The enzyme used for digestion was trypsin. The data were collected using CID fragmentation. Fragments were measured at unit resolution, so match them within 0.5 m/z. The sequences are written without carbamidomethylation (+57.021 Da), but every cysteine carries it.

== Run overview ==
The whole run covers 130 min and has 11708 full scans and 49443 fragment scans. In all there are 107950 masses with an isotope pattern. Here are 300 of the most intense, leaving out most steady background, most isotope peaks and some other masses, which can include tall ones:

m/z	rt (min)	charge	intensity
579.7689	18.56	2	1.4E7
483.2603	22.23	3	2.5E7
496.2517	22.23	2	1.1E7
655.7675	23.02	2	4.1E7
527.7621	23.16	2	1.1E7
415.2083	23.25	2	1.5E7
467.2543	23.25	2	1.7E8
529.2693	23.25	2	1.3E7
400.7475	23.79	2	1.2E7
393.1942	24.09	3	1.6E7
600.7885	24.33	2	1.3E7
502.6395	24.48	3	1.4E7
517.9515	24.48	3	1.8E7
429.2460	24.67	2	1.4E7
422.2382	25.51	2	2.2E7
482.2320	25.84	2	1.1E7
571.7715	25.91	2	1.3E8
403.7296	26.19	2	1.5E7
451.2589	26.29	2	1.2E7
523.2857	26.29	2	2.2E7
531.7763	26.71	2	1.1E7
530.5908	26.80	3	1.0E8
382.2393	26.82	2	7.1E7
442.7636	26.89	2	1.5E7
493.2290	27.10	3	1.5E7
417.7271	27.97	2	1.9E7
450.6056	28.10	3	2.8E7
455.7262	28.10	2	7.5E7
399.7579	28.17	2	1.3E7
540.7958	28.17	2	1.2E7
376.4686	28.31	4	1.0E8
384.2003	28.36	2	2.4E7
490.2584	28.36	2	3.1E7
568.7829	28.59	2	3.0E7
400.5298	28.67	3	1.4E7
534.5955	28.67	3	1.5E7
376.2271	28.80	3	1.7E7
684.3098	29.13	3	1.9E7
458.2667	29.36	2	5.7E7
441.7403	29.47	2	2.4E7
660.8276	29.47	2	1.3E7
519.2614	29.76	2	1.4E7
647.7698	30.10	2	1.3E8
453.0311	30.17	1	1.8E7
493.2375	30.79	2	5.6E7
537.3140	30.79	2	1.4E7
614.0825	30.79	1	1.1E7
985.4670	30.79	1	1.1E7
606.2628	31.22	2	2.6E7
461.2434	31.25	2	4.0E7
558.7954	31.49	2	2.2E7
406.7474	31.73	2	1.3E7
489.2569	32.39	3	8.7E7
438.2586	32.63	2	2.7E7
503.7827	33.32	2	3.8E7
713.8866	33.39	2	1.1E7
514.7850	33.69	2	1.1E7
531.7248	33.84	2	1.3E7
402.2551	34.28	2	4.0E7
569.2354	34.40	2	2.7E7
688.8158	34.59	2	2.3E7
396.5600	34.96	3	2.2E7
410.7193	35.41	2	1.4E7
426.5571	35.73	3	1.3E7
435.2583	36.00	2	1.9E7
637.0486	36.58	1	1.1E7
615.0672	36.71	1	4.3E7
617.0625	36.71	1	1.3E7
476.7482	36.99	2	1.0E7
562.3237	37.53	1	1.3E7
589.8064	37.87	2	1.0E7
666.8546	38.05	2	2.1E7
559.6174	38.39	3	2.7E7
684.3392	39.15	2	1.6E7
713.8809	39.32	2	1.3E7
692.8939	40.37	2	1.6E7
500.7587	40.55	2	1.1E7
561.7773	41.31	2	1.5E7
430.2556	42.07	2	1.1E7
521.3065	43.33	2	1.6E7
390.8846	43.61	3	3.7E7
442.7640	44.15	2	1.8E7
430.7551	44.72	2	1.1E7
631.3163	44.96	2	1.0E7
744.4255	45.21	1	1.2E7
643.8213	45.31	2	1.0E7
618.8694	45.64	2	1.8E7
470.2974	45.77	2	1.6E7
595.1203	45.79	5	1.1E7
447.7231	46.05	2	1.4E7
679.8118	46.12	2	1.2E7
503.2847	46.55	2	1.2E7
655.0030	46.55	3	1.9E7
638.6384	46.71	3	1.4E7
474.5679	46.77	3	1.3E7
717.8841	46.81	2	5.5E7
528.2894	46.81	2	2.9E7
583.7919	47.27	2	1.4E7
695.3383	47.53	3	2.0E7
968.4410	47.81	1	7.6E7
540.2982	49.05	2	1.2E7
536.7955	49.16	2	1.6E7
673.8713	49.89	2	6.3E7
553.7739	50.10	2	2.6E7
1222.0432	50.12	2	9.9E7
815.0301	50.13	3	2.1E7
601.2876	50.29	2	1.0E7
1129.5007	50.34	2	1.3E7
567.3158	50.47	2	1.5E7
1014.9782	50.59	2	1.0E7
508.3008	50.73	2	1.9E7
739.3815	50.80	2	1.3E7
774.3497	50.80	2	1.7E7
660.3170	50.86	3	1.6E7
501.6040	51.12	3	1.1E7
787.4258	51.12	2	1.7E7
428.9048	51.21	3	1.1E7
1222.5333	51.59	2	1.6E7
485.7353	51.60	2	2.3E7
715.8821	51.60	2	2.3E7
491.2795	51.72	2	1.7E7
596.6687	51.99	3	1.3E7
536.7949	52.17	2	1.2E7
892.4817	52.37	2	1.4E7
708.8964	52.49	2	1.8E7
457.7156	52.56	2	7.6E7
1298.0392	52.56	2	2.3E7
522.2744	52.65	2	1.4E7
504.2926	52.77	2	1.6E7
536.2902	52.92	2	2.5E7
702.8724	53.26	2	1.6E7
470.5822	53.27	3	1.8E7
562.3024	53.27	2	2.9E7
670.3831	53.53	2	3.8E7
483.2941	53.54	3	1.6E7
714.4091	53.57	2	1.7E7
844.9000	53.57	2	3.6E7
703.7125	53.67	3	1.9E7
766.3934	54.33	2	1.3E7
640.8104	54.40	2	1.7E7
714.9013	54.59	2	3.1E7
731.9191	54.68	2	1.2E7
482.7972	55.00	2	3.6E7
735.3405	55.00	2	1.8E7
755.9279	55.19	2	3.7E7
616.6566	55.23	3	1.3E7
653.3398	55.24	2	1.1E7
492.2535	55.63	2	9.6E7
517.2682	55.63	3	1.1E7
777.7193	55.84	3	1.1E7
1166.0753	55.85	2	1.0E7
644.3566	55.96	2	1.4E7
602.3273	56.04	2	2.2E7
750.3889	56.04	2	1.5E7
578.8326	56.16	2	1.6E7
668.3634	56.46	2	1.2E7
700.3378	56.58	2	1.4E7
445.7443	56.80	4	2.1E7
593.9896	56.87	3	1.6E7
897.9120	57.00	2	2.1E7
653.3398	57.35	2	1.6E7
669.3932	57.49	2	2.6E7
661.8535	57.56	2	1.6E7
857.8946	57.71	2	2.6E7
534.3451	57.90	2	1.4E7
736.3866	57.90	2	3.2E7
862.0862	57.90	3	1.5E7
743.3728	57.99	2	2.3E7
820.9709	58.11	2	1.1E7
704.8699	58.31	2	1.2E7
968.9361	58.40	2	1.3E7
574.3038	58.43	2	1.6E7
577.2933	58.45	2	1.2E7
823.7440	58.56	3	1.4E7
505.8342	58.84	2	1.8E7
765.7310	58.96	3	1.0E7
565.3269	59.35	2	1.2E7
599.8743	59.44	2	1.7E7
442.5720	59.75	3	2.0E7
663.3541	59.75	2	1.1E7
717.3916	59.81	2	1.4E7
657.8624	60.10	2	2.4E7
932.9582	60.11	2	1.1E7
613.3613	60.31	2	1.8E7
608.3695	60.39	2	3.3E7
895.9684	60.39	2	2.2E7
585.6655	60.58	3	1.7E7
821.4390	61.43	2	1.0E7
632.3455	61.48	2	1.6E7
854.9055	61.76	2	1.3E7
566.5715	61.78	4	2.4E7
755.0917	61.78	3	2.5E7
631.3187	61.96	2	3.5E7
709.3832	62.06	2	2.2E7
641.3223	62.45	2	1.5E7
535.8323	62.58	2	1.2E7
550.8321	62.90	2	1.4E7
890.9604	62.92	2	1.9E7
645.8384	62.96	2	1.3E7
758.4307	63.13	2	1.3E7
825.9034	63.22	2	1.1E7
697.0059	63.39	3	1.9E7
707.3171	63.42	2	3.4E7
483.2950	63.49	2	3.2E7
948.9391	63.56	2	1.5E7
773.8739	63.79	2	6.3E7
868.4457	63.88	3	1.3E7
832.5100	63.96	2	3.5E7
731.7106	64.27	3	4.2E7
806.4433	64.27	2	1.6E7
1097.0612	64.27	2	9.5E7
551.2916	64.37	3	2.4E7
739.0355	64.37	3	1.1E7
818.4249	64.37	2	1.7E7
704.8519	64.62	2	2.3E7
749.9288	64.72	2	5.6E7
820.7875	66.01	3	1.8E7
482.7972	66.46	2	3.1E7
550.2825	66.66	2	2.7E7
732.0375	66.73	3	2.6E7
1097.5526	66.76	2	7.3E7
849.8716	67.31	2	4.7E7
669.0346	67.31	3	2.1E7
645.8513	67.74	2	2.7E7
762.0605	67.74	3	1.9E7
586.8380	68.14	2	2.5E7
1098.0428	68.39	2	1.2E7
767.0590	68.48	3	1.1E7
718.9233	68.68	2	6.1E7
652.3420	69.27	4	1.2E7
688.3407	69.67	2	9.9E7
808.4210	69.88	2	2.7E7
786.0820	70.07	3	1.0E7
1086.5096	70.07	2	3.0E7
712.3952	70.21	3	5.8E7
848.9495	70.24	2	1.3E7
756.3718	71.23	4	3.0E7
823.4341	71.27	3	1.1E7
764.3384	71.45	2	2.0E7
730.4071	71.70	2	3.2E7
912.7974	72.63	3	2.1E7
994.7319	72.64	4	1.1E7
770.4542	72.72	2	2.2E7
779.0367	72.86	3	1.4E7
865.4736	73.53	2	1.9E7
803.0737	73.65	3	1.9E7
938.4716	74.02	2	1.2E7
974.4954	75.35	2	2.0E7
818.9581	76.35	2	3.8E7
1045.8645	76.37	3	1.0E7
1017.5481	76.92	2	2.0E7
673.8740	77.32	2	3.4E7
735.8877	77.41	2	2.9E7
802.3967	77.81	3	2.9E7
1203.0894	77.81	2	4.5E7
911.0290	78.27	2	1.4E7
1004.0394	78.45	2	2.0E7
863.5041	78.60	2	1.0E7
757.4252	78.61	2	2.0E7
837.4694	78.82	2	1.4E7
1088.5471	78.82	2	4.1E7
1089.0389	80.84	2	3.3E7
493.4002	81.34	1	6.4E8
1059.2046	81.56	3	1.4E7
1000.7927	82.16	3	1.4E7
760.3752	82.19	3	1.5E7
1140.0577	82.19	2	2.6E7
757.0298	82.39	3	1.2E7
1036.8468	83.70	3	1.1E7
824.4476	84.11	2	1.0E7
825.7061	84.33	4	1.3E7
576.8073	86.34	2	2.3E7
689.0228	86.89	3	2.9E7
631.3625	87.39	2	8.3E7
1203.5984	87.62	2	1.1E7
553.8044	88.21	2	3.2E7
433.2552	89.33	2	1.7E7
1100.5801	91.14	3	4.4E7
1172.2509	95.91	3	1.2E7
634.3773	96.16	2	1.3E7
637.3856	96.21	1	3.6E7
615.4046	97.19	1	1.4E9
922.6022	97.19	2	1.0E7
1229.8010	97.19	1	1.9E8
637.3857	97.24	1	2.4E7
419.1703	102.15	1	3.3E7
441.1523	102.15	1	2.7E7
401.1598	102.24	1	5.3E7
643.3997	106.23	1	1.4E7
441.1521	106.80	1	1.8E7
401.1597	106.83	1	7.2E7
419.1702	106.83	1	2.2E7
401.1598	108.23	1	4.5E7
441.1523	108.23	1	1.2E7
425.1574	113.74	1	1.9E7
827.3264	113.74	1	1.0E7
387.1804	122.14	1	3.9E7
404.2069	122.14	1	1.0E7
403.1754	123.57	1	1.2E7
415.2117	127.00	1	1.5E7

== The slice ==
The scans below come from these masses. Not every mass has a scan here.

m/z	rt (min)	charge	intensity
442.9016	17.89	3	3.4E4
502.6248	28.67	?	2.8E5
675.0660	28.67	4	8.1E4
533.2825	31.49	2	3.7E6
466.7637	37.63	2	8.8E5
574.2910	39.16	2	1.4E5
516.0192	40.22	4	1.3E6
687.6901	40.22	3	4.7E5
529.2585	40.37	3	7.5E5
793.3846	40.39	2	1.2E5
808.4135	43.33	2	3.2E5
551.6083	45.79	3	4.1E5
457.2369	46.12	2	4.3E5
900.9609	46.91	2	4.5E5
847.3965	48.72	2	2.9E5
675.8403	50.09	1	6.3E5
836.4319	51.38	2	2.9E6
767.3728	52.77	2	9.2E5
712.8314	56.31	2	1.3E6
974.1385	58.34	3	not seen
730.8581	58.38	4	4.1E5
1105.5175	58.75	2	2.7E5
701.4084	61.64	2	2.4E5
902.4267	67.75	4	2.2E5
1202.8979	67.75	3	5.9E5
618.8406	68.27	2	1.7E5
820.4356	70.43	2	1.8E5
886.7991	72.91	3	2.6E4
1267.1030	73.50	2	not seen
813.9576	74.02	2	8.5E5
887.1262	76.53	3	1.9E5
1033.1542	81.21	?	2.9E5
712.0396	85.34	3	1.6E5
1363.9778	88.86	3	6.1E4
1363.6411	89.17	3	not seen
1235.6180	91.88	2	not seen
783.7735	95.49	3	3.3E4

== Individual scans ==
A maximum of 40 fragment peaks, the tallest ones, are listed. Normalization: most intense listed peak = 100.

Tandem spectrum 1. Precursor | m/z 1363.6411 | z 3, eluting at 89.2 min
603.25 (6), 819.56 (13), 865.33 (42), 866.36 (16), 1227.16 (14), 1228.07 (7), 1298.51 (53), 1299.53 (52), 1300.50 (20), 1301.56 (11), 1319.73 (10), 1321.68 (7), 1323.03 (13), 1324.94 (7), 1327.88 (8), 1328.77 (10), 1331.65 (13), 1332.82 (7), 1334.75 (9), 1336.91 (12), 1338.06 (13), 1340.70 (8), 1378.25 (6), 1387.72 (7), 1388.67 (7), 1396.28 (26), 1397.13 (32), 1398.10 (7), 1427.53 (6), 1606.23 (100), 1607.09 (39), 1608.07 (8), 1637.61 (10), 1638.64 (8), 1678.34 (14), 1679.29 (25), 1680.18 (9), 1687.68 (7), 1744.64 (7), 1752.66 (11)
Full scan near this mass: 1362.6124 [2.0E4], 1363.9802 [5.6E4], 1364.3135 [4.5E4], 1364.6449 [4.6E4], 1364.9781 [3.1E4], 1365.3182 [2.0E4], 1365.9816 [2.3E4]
Annotated peaks:
603.25  y5
1298.51  y13
1427.53  y14
1637.61  y16
819.56  y16++
1752.66  y17
1331.65  b24++
1396.28  b25++
1687.68  b32++
1323.03  b24-NH3++ or b24-H2O++
1678.34  y30++ or b32-H2O++
1299.53  y13 M+1
1638.64  y16 M+1
Top candidate: AATSGQAFPQCVFDHWDMLSSDPLEPGSQAAAIVTDIR - about even

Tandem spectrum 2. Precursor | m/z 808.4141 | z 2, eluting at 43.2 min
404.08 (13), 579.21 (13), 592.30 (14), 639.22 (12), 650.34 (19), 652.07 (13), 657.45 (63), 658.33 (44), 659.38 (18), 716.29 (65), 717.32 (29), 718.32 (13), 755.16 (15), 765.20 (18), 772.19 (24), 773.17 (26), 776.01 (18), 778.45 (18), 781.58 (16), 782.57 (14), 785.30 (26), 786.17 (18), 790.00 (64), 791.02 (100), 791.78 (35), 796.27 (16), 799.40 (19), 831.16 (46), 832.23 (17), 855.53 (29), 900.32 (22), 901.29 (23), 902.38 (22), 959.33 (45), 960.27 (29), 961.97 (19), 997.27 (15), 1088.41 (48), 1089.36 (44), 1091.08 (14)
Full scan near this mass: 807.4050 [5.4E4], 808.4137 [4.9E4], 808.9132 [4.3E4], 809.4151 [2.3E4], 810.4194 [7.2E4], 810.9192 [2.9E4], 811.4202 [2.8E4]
Annotated peaks:
716.29  y7
831.16  y8
902.38  y9
959.33  y10
1088.41  y11
785.30  b8
900.32  b9
997.27  b10
639.22  b6-H2O
799.40  precursor-H2O++
717.32  y7 M+1
832.23  y8 M+1
960.27  y10 M+1
Top candidate: VVDTLEGADPSSLANK - highly likely

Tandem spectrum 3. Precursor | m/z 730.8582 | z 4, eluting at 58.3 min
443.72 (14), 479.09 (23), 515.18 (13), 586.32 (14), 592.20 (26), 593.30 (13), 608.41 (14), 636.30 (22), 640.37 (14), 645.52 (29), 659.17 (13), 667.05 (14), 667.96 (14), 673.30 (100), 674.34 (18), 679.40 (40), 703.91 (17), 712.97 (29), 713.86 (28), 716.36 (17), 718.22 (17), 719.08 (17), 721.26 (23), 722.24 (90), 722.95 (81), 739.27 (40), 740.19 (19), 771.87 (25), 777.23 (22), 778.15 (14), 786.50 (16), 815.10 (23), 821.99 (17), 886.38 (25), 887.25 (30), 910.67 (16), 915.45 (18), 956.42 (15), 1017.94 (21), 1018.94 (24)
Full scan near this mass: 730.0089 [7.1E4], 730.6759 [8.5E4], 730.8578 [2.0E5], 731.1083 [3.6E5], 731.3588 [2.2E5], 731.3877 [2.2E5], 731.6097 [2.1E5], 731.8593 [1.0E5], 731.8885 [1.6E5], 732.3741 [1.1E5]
Annotated peaks:
479.09  y4
592.20  y5
739.27  y6
886.38  y7
443.72  y7++
821.99  y15++
910.67  b19++
1017.94  b21++
679.40  b21+++
721.26  y6-H2O
673.30  b7-H2O
593.30  y5 M+1
674.34  b7-H2O M+1
740.19  y6 M+1
Top candidate: KHTGPGILSMANAGPNTN(deam)GSQFFICTAK - about even or KHTGPGILSMAN(deam)AGPNTNGSQFFICTAK - less likely or KHTGPGILSMANAGPN(deam)TNGSQFFICTAK - less likely

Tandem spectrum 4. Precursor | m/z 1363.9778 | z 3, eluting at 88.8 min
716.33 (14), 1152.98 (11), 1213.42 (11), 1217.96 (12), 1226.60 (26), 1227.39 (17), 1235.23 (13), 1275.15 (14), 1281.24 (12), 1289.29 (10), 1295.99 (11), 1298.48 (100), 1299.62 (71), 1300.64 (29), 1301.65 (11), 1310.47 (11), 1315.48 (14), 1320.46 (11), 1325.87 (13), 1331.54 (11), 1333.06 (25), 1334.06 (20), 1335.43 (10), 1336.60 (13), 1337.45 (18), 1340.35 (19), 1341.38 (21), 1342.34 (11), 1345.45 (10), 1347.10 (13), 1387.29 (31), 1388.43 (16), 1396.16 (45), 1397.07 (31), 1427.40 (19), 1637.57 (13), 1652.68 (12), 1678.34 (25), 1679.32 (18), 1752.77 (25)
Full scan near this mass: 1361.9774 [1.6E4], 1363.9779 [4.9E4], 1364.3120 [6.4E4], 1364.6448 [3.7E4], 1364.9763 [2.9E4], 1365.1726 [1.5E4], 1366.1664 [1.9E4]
Annotated peaks:
716.33  y6
1298.48  y13
1637.57  y16
1752.77  y17
1226.60  b22++
1275.15  b23++
1331.54  b24++
1396.16  b25++
1295.99  y24-H2O++
1337.45  a13
1387.29  b25-H2O++ or b25-NH3++
1678.34  y30++ or b32-H2O++
1299.62  y13 M+1
Top candidate: AATSGQAFPQCVFDHWDMLSSDPLEPGSQAAAIVTDIR isolated at M+1 - about even

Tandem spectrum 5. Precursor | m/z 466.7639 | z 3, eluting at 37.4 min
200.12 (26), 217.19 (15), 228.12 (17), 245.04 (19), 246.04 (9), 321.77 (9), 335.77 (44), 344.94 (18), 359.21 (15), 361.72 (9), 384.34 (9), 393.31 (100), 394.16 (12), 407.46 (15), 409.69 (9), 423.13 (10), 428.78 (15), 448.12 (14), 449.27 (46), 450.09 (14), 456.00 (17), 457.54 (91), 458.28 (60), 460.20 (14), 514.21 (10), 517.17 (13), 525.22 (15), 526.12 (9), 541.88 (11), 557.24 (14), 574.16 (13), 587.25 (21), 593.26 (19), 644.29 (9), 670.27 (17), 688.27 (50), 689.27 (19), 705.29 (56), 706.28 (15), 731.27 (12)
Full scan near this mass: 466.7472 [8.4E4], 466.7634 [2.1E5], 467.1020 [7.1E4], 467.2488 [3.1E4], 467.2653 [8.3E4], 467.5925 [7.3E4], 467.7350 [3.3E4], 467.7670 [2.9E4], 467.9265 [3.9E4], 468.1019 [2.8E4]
Annotated peaks: none made
Top candidate: unidentified

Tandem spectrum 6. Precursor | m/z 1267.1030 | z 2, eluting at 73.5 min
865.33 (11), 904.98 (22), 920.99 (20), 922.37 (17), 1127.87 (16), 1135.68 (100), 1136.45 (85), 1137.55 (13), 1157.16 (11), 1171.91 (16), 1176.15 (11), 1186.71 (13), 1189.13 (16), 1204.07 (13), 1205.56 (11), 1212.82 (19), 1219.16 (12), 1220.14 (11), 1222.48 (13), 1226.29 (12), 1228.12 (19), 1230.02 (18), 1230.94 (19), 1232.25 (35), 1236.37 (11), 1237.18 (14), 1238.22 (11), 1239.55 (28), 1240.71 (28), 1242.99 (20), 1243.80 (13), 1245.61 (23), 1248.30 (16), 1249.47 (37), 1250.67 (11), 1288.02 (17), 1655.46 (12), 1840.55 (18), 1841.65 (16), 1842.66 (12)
Annotated peaks:
920.99  y16++
1135.68  y20++
Top candidate: YVPFNAPPDSAESYSLDEIVYR isolated at M+1 - about even

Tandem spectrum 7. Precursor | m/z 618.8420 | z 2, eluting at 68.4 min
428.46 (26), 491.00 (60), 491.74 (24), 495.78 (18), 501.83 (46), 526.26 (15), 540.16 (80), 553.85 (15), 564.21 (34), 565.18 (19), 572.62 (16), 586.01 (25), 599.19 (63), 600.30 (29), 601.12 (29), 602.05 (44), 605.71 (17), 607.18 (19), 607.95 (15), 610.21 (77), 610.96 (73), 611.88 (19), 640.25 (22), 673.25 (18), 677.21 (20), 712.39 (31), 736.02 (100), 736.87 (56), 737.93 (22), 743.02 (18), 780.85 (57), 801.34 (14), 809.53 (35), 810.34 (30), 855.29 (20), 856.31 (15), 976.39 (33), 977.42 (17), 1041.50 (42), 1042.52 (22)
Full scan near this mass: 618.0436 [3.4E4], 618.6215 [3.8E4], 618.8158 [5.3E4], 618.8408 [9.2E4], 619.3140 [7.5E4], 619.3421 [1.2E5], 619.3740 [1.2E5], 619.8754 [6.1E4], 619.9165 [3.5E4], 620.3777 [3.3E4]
Annotated peaks:
564.21  y4
677.21  y5
976.39  y8
673.25  b6
801.34  b7
610.21  precursor-H2O++
977.42  y8 M+1
Top candidate: FLADLIQFNR - highly likely

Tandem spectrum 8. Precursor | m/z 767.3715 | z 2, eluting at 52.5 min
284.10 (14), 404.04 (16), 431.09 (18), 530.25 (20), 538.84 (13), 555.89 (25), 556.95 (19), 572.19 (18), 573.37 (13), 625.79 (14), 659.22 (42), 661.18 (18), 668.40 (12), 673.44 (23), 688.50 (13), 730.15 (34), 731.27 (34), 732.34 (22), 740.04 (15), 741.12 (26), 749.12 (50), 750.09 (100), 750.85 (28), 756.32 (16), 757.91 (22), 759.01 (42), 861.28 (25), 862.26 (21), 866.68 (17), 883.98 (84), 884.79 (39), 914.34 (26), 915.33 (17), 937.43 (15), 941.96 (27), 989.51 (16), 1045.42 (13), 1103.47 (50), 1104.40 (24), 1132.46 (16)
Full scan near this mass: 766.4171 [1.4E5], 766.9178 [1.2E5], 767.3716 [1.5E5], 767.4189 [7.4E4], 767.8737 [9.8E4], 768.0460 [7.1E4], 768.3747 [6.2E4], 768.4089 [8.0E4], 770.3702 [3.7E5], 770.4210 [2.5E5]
Annotated peaks: none made
Top candidate: not identified

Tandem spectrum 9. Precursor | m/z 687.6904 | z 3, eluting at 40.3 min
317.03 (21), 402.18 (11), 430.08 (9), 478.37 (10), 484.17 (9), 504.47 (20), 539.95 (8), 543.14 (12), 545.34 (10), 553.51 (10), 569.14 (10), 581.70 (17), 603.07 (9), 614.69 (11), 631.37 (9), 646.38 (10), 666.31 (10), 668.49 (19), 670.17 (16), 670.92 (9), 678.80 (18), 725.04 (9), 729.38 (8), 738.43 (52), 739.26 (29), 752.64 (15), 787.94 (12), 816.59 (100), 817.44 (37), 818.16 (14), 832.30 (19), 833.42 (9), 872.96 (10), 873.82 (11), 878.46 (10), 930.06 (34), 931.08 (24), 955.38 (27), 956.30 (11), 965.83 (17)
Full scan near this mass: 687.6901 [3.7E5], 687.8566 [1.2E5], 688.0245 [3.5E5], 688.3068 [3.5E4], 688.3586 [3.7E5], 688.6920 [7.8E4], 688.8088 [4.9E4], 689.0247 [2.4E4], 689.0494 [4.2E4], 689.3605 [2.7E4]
Annotated peaks:
504.47  y4
955.38  b8
478.37  b8++
543.14  b9++
956.30  b8 M+1
Top candidate: IRRDALDDESSSLVTLDR - highly likely

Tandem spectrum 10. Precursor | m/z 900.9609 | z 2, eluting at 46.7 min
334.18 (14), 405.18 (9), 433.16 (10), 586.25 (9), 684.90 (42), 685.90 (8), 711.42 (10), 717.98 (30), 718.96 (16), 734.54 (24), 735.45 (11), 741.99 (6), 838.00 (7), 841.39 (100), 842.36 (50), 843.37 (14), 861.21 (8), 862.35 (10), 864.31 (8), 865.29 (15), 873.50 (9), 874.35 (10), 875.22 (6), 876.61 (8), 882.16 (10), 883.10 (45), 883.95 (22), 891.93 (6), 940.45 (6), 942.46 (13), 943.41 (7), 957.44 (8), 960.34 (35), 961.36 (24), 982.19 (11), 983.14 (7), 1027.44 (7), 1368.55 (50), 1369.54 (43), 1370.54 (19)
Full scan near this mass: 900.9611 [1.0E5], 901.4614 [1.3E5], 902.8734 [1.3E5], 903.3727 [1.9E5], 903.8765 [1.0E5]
Annotated peaks:
586.25  y6
841.39  y9
940.45  y10
1027.44  y11
1368.55  y14
684.90  y14++
734.54  y15++
334.18  b3
433.16  b4
861.21  b8
960.34  b9
942.46  b9-H2O
405.18  a4
891.93  precursor-H2O++
842.36  y9 M+1
943.41  b9-H2O M+1
961.36  b9 M+1
Top candidate: YAVVPDESVPGTGPASVR - highly likely

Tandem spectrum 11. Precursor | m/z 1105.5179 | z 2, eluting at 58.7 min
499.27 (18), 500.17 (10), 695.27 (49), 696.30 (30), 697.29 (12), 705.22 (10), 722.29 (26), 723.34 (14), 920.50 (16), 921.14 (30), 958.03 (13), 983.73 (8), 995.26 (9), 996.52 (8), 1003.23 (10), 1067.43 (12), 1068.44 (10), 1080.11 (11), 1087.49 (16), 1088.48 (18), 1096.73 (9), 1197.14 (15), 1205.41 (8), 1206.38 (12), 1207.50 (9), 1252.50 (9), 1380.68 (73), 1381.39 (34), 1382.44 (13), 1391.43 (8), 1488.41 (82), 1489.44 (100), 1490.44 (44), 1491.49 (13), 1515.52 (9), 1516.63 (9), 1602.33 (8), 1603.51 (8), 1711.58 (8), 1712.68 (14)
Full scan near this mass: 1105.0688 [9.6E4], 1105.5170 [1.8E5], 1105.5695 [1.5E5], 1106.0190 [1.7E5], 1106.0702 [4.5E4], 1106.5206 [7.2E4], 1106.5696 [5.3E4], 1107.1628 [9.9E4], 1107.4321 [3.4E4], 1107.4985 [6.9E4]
Annotated peaks:
1003.23  y9
1205.41  y11
1391.43  y13
1488.41  y14
722.29  b7
1711.58  y16-H2O
1712.68  y16-NH3
920.50  y17-H2O++
705.22  b7-NH3
723.34  b7 M+1
Top candidate: APIAQQLPGESDSDFADFSSK - about even

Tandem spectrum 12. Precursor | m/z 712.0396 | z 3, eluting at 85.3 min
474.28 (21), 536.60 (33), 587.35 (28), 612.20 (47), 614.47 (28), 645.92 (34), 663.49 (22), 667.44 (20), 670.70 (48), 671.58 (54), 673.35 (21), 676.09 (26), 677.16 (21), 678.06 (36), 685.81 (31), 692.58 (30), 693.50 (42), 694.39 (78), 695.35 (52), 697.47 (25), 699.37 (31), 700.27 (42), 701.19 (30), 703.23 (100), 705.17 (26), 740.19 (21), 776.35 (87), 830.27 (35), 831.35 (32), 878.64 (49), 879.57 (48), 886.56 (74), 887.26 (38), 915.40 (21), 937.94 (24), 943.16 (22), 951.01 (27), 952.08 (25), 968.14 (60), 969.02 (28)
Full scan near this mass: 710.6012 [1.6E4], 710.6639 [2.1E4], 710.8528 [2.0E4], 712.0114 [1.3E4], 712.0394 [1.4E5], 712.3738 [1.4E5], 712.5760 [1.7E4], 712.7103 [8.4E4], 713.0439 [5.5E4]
Annotated peaks:
705.17  y6
776.35  y7
937.94  y19++
474.28  b4
587.35  b5
536.60  b11++
951.01  b19++
614.47  b13-H2O++
886.56  b8 or b18++
Top candidate: FLNVLDALGGASSLAENVESK - highly likely

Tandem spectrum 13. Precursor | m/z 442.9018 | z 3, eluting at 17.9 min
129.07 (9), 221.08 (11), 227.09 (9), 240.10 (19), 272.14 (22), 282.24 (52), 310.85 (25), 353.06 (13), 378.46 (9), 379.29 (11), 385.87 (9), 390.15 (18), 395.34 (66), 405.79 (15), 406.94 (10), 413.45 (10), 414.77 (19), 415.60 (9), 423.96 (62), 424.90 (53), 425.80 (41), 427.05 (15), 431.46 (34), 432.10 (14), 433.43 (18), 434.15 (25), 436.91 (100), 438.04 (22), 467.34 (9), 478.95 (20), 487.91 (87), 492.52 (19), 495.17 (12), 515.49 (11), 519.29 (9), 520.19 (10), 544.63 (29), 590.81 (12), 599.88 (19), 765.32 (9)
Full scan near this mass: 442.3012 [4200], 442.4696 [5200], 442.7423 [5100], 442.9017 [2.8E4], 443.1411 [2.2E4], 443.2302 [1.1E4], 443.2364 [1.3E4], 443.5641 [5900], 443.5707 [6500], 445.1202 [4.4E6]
Annotated peaks:
519.29  y4
310.85  y5++
423.96  y7++
487.91  y8++
544.63  y9++
240.10  b2
353.06  b3
590.81  b10++
129.07  y1-H2O
436.91  precursor-H2O+++
Top candidate: (pyro)-QQLKPETDKEK - almost certain

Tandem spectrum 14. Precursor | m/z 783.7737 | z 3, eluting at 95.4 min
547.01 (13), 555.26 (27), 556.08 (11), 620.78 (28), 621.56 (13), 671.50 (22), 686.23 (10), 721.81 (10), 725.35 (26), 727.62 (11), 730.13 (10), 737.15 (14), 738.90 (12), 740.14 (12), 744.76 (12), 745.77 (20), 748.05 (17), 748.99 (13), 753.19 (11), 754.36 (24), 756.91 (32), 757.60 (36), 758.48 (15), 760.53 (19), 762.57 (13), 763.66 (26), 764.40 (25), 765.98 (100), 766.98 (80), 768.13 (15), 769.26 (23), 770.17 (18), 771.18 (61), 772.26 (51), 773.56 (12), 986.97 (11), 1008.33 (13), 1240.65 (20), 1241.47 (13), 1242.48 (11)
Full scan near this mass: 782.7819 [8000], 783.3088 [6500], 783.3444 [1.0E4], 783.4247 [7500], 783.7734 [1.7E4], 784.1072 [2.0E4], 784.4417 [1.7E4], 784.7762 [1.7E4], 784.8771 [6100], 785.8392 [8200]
Annotated peaks:
771.18  y7
1240.65  y11
620.78  y11++
671.50  y12++
727.62  y13++
756.91  y14++
737.15  b8
1008.33  b11
555.26  b12++
754.36  y7-NH3
986.97  b20-H2O++
1241.47  y11 M+1
Top candidate: HIGMIAGGTGITPMLQIVEAVLK - highly likely

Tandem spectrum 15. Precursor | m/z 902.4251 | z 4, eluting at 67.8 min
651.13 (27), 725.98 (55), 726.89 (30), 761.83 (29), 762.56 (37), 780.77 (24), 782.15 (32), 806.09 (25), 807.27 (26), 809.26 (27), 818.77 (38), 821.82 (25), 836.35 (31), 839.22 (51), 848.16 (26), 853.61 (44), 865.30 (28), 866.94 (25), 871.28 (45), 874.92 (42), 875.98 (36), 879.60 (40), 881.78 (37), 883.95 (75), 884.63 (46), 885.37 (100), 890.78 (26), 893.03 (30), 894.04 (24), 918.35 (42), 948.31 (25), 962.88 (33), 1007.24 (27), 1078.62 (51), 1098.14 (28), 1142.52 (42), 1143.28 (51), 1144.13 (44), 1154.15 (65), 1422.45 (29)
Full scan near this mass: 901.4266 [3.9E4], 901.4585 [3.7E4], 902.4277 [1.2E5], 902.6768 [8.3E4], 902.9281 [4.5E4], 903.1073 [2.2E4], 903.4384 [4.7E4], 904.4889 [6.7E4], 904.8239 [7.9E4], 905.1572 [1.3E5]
Annotated peaks: none made
Top candidate: unassigned

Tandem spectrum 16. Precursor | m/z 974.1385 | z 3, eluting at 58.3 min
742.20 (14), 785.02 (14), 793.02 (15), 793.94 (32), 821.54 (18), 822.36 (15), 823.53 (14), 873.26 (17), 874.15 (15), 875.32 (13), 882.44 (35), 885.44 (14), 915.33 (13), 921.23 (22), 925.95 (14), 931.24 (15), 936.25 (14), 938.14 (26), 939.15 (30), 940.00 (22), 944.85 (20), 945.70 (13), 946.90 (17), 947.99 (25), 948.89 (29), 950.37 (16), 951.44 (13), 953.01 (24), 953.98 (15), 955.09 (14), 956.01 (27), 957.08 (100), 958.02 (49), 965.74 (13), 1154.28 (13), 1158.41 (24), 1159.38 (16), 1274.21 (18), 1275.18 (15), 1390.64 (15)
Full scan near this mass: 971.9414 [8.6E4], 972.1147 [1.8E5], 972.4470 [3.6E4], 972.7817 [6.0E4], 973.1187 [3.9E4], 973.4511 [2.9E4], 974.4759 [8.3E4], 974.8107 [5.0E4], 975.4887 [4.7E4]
Annotated peaks:
1158.41  y10
950.37  y18++
1159.38  y10 M+1
Top candidate: KHTGPGILSMANAGPNTN(deam)GSQFFICTAK - less likely or KHTGPGILSMAN(deam)AGPNTNGSQFFICTAK - less likely

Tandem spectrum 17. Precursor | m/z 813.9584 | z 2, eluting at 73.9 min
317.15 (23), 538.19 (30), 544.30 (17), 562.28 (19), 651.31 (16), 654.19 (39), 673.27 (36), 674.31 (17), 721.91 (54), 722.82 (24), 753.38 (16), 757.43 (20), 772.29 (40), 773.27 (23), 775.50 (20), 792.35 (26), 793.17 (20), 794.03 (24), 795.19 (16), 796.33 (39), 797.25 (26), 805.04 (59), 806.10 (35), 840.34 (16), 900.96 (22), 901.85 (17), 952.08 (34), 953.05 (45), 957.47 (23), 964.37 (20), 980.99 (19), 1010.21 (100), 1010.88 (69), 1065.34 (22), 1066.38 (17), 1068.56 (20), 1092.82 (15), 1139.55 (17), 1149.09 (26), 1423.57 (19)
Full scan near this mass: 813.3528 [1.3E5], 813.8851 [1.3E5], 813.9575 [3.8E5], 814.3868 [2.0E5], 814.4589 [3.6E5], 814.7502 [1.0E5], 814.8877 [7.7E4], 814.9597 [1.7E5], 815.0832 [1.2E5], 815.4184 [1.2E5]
Annotated peaks:
317.15  y3
544.30  y5
673.27  y6
772.29  y7
721.91  y13++
757.43  y14++
1423.57  b13
1065.34  b10-H2O
805.04  precursor-H2O++
674.31  y6 M+1
773.27  y7 M+1
1066.38  b10-H2O M+1
Top candidate: IALTDNNIVEQVLGK - almost certain

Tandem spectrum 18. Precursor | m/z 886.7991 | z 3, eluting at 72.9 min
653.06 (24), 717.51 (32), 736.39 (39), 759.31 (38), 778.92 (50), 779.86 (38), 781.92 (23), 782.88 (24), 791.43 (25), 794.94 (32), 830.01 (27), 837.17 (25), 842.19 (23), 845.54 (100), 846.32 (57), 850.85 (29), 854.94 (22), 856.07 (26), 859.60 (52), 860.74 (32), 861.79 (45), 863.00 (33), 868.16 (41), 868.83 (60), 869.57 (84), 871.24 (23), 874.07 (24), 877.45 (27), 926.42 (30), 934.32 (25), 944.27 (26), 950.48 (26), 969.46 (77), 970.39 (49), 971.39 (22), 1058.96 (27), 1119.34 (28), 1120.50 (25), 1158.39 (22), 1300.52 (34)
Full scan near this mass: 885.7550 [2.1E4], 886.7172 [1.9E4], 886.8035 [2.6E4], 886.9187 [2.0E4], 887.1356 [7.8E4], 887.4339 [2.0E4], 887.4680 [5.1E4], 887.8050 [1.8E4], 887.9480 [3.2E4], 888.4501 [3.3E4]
Annotated peaks:
759.31  y7
969.46  y9
877.45  y16++
717.51  b13++
845.54  b15++
950.48  b17++
970.39  y9 M+1
Top candidate: HGNGQPEWFGPLIQQPLPSTVLSR - about even

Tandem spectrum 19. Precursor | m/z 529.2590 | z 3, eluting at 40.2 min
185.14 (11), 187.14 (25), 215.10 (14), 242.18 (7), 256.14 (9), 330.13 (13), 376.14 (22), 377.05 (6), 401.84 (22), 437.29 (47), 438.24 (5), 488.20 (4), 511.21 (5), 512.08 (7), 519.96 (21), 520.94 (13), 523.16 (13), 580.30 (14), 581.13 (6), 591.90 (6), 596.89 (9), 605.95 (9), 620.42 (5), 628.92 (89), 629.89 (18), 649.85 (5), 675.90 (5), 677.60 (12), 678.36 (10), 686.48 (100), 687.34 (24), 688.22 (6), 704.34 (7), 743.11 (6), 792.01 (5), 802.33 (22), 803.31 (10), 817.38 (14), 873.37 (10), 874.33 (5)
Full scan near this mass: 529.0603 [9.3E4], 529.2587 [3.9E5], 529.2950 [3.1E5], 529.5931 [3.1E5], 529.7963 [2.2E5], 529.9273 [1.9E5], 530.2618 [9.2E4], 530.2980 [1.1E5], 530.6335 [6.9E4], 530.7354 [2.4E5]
Annotated peaks:
376.14  y4
523.16  y5
580.30  y10++
628.92  y11++
686.48  y12++
743.11  y13++
215.10  b2
330.13  b3
605.95  b10++
596.89  b10-H2O++
187.14  a2
377.05  y4 M+1
Top candidate: TLDPHIEEQFGSGR - almost certain

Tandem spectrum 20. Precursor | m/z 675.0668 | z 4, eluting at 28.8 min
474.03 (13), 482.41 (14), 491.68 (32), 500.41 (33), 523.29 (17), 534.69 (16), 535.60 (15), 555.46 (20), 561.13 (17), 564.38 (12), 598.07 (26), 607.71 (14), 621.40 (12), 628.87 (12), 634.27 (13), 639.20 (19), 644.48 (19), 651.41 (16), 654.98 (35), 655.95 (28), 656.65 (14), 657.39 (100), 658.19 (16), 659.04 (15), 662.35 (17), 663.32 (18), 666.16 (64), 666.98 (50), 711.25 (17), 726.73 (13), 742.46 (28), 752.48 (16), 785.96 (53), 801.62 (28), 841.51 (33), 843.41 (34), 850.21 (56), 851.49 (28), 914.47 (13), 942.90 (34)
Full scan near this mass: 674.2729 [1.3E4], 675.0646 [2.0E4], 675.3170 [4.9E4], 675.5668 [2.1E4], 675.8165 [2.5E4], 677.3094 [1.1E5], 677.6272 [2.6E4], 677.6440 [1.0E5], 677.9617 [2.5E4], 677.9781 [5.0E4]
Annotated peaks:
742.46  y13++
785.96  y14++
850.21  y15++
942.90  y17++
500.41  b10++
564.38  b11++
607.71  b12++
651.41  b13++
Top candidate: TTHGSDQSGQQSSSNATKPYIPDYK - more likely than not

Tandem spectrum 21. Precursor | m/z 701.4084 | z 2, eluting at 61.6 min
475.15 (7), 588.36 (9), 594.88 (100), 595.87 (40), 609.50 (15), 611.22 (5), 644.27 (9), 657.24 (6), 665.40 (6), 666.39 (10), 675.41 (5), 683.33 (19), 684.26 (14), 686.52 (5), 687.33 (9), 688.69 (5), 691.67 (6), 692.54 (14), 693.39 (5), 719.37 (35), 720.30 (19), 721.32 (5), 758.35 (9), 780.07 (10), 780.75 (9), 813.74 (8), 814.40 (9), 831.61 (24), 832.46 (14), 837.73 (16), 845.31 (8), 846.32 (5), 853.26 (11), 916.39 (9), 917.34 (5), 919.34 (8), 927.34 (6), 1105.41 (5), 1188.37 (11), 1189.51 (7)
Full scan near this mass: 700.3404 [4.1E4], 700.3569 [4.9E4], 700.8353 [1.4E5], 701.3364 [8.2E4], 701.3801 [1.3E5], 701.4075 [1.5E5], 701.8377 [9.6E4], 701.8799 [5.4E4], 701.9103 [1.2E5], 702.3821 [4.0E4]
Annotated peaks:
475.15  y4
719.37  y6
919.34  y8
609.50  y11++
683.33  b7
927.34  b9
814.40  y7-H2O
665.40  b7-H2O
666.39  b7-NH3 or y12++
692.54  precursor-H2O++
720.30  y6 M+1
Top candidate: AILGQSIPFQSLK - almost certain

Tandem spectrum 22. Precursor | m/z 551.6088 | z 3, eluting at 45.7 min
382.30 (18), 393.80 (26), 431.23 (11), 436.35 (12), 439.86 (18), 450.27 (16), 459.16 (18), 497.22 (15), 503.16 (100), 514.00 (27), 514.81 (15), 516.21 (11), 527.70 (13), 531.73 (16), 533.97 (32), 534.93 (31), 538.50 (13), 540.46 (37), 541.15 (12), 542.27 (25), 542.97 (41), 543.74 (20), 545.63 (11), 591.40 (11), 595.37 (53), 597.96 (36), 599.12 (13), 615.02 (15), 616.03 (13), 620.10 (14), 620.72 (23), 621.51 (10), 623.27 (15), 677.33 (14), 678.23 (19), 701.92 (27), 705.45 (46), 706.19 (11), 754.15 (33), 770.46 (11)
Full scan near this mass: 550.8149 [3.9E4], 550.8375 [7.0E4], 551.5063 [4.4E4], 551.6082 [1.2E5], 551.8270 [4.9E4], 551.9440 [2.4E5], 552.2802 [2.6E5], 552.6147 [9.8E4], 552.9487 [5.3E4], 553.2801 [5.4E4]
Annotated peaks:
623.27  y5
597.96  y10++
701.92  y12++
770.46  y13++
459.16  b4
393.80  b7++
450.27  b8++
503.16  b13+++
754.15  y6 or b13++
Top candidate: IHAHPDDIMAELYK - almost certain

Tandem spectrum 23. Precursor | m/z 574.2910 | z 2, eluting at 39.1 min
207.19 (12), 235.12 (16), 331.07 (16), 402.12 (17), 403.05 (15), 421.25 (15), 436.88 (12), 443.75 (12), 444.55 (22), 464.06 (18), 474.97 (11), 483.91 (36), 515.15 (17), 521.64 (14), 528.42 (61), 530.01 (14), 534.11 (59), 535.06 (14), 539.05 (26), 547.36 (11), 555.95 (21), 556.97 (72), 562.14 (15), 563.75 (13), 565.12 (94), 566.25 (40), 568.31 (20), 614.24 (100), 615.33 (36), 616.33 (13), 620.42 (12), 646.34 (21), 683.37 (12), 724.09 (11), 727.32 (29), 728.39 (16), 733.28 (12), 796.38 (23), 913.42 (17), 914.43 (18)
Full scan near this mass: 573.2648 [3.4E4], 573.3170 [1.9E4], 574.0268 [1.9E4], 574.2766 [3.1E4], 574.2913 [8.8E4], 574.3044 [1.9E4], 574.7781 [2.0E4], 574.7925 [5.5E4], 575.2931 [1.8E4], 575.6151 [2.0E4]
Annotated peaks:
402.12  y3
614.24  y5
727.32  y6
913.42  y8
235.12  b2
534.11  b5
565.12  precursor-H2O++
535.06  b5 M+1
615.33  y5 M+1
728.39  y6 M+1
Top candidate: AYGELPDNIR - highly likely

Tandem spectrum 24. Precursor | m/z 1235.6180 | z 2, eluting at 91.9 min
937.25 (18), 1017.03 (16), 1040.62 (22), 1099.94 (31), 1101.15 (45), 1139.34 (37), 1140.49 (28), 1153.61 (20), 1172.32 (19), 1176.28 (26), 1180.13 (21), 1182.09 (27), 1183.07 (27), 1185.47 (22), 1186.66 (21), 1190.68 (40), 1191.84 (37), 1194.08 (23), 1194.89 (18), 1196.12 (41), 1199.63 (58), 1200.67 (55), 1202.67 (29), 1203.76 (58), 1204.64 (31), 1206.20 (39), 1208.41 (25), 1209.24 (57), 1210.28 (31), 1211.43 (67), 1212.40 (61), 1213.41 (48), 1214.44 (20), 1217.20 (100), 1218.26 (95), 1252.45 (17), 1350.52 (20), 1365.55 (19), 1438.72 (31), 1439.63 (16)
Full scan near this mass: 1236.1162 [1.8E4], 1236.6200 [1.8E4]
Annotated peaks:
937.25  y7
1139.34  y9
1252.45  y10
1365.55  y11
1140.49  y9 M+1
Top candidate: FNLSQNAGSWLLTTYLDEELR - about even

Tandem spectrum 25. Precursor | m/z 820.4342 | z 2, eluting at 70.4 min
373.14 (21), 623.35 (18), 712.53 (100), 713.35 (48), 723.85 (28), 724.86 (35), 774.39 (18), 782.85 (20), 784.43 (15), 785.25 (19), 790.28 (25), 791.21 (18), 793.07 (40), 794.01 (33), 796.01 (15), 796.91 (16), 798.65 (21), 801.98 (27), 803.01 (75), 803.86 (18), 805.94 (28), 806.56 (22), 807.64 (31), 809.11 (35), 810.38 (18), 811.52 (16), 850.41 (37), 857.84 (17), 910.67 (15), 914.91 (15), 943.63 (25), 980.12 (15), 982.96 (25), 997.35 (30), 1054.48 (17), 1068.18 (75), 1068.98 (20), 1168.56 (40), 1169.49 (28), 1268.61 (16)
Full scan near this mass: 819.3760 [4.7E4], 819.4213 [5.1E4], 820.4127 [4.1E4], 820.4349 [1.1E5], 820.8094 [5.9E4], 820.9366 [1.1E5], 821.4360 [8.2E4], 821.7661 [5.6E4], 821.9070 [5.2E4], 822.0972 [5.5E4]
Annotated peaks:
623.35  y5
850.41  y8
997.35  y9
1054.48  y10
1168.56  y12
373.14  b3
790.28  b8
1169.49  y12 M+1
Top candidate: VCIVGGGFGGLYTALR - highly likely

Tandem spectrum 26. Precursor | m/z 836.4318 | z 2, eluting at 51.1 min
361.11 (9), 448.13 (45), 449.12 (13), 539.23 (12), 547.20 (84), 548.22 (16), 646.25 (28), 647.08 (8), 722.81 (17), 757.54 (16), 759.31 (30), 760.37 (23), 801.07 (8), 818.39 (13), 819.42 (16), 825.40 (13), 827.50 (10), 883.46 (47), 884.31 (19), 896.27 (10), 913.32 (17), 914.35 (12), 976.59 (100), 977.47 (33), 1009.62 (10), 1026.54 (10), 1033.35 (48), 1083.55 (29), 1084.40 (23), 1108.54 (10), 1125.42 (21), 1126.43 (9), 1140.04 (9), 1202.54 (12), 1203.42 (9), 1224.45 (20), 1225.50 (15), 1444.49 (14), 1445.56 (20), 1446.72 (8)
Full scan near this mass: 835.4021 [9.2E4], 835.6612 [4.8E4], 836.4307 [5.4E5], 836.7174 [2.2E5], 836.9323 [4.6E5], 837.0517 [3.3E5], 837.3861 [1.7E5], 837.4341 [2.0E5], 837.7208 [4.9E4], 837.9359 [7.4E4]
Annotated peaks:
361.11  y3
448.13  y4
547.20  y5
646.25  y6
759.31  y7
1202.54  y11
1444.49  y13
722.81  y13++
913.32  b8
1026.54  b9
1125.42  b10
1224.45  b11
896.27  b8-NH3
1108.54  b10-NH3
827.50  precursor-H2O++
449.12  y4 M+1
548.22  y5 M+1
647.08  y6 M+1
914.35  b8 M+1
1126.43  b10 M+1
1203.42  y11 M+1
1225.50  b11 M+1
Top candidate: VQLEDDNVLVVSGER - almost certain

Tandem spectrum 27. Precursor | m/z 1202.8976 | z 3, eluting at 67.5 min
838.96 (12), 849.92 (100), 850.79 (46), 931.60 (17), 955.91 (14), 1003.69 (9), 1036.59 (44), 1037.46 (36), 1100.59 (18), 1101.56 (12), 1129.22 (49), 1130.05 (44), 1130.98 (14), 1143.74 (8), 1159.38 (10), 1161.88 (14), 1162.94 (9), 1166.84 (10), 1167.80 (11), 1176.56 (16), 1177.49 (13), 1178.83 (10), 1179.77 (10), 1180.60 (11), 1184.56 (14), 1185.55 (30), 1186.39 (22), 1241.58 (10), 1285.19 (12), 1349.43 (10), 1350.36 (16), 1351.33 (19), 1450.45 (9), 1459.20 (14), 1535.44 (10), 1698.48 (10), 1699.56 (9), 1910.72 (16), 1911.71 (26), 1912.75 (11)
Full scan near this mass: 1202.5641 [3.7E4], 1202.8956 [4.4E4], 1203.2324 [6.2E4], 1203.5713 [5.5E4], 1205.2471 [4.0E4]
Annotated peaks:
838.96  y14++
1036.59  y18++
1100.59  y19++
1129.22  y20++
1185.55  y21++
1285.19  y23++
1176.56  y21-H2O++
1450.45  y12 or y26-NH3++
Top candidate: FLDNSLSEMAQIGKPNPSPEPQETCAICCLAK isolated at M+1 - highly likely

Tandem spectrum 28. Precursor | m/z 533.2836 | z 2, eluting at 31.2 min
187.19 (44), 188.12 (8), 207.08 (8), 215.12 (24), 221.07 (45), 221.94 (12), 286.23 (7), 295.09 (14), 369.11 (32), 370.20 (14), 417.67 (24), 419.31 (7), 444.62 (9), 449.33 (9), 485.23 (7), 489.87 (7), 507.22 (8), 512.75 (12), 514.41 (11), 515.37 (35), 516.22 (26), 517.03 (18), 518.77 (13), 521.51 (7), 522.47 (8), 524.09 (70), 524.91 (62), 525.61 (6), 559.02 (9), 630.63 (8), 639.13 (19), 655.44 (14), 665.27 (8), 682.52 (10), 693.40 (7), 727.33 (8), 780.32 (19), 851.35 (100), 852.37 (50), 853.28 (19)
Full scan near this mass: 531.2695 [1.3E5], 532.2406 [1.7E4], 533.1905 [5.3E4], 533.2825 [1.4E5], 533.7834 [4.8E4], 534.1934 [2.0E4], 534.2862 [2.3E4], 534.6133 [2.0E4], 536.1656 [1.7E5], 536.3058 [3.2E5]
Annotated peaks: none made
Top candidate: none found

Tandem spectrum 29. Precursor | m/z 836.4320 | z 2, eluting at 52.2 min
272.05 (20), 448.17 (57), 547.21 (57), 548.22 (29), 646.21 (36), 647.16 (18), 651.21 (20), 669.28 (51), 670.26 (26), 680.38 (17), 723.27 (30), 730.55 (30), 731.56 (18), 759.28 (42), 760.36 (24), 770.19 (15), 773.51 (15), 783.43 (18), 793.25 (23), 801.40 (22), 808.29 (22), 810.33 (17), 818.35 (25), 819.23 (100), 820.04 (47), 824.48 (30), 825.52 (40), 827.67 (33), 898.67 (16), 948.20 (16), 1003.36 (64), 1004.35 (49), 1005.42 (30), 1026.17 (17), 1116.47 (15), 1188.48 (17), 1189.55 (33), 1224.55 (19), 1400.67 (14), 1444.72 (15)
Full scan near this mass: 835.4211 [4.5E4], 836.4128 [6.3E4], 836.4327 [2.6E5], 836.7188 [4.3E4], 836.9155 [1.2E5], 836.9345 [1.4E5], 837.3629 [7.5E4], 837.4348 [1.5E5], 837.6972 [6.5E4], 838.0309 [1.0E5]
Same precursor as scan 26. The peaks in common include that scan's b11, y4, y5, y6, y7, y13 and y13++.
Annotated peaks:
448.17  y4
547.21  y5
646.21  y6
759.28  y7
1444.72  y13
723.27  y13++
1224.55  b11
827.67  precursor-H2O++
647.16  y6 M+1
760.36  y7 M+1
Top candidate: VQLEDDNVLVVSGER - highly likely

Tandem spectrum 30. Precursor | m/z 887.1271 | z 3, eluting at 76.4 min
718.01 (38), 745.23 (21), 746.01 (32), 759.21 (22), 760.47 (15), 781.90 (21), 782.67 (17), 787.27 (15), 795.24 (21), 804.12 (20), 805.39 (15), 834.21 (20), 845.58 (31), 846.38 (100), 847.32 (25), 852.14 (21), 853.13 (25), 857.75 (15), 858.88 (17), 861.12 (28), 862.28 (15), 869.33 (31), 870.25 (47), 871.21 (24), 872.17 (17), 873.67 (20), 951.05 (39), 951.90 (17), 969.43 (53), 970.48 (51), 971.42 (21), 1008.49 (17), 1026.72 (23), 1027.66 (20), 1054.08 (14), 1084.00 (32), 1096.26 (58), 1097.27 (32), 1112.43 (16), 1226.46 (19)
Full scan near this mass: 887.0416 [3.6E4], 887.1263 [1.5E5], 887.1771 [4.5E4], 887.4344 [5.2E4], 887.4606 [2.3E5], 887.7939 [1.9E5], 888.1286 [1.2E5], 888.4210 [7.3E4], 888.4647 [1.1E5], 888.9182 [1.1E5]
Annotated peaks:
759.21  y7
969.43  y9
1054.08  b9
718.01  b13++
781.90  b14++
846.38  b15++
951.05  b17++
Top candidate: HGN(deam)GQPEWFGPLIQQPLPSTVLSR - less likely or HGNGQPEWFGPLIQ(deam)QPLPSTVLSR - less likely

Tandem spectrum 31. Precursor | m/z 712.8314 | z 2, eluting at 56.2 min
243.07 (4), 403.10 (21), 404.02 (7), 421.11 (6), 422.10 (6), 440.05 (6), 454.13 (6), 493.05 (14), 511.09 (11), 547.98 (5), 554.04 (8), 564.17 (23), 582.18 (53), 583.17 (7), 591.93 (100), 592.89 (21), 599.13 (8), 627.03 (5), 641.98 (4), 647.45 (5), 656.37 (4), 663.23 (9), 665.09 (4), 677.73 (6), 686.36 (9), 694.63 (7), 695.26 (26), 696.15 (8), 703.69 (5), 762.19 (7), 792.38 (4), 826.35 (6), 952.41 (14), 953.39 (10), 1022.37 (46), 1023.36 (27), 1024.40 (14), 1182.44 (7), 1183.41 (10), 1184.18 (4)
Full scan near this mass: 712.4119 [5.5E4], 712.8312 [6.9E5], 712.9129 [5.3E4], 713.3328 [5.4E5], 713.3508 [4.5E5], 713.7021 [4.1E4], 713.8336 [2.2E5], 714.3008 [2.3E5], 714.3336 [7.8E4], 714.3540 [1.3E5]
Annotated peaks:
663.23  y5
826.35  y6
1022.37  y8
1182.44  y9
591.93  y9++
656.37  y10++
243.07  b2
403.10  b3
599.13  b5
762.19  b6
454.13  y7-H2O++
703.69  precursor-H2O++
404.02  b3 M+1
1023.36  y8 M+1
Top candidate: IECPVYDMIER - almost certain

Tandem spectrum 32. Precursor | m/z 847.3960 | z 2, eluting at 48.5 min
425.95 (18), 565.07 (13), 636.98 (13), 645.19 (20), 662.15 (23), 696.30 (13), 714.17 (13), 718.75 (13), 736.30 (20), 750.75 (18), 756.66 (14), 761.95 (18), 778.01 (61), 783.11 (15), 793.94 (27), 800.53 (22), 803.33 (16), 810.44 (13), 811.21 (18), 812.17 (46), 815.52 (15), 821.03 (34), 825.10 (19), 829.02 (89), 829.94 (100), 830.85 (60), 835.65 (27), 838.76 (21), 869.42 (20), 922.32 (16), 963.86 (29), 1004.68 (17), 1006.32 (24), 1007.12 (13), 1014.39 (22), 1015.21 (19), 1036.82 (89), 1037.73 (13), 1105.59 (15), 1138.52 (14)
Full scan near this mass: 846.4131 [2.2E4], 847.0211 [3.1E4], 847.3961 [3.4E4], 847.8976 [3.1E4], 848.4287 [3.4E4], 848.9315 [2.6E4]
Annotated peaks: none made
Top candidate: unassigned

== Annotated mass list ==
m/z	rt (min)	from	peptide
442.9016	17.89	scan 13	(pyro)-QQLKPETDKEK
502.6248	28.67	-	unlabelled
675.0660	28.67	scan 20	TTHGSDQSGQQSSSNATKPYIPDYK (uncertain)
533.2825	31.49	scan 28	unlabelled
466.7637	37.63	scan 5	unlabelled
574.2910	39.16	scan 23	AYGELPDNIR
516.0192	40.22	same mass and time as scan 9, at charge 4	IRRDALDDESSSLVTLDR
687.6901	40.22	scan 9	IRRDALDDESSSLVTLDR
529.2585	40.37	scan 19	TLDPHIEEQFGSGR
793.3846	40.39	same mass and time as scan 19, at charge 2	TLDPHIEEQFGSGR
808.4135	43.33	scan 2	VVDTLEGADPSSLANK
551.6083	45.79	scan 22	IHAHPDDIMAELYK
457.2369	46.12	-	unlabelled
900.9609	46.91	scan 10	YAVVPDESVPGTGPASVR
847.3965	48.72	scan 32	unlabelled
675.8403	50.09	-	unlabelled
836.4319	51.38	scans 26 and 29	VQLEDDNVLVVSGER
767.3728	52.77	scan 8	unlabelled
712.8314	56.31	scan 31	IECPVYDMIER
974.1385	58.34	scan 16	KHTGPGILSMANAGPNTN(deam)GSQFFICTAK (only a guess)
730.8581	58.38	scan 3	KHTGPGILSMANAGPNTN(deam)GSQFFICTAK (only a guess)
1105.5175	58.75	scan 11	APIAQQLPGESDSDFADFSSK (uncertain)
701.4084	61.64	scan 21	AILGQSIPFQSLK
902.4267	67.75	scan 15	unlabelled
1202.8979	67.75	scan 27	FLDNSLSEMAQIGKPNPSPEPQETCAICCLAK isolated at M+1
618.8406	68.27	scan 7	FLADLIQFNR
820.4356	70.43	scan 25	VCIVGGGFGGLYTALR
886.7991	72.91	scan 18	HGNGQPEWFGPLIQQPLPSTVLSR (uncertain)
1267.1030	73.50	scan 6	YVPFNAPPDSAESYSLDEIVYR isolated at M+1 (only a guess)
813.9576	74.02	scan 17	IALTDNNIVEQVLGK
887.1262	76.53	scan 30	HGN(deam)GQPEWFGPLIQQPLPSTVLSR (only a guess)
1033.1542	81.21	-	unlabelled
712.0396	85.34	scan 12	FLNVLDALGGASSLAENVESK
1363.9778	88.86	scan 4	AATSGQAFPQCVFDHWDMLSSDPLEPGSQAAAIVTDIR isolated at M+1 (uncertain)
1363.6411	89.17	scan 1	AATSGQAFPQCVFDHWDMLSSDPLEPGSQAAAIVTDIR (uncertain)
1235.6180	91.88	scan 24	FNLSQNAGSWLLTTYLDEELR (uncertain)
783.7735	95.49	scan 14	HIGMIAGGTGITPMLQIVEAVLK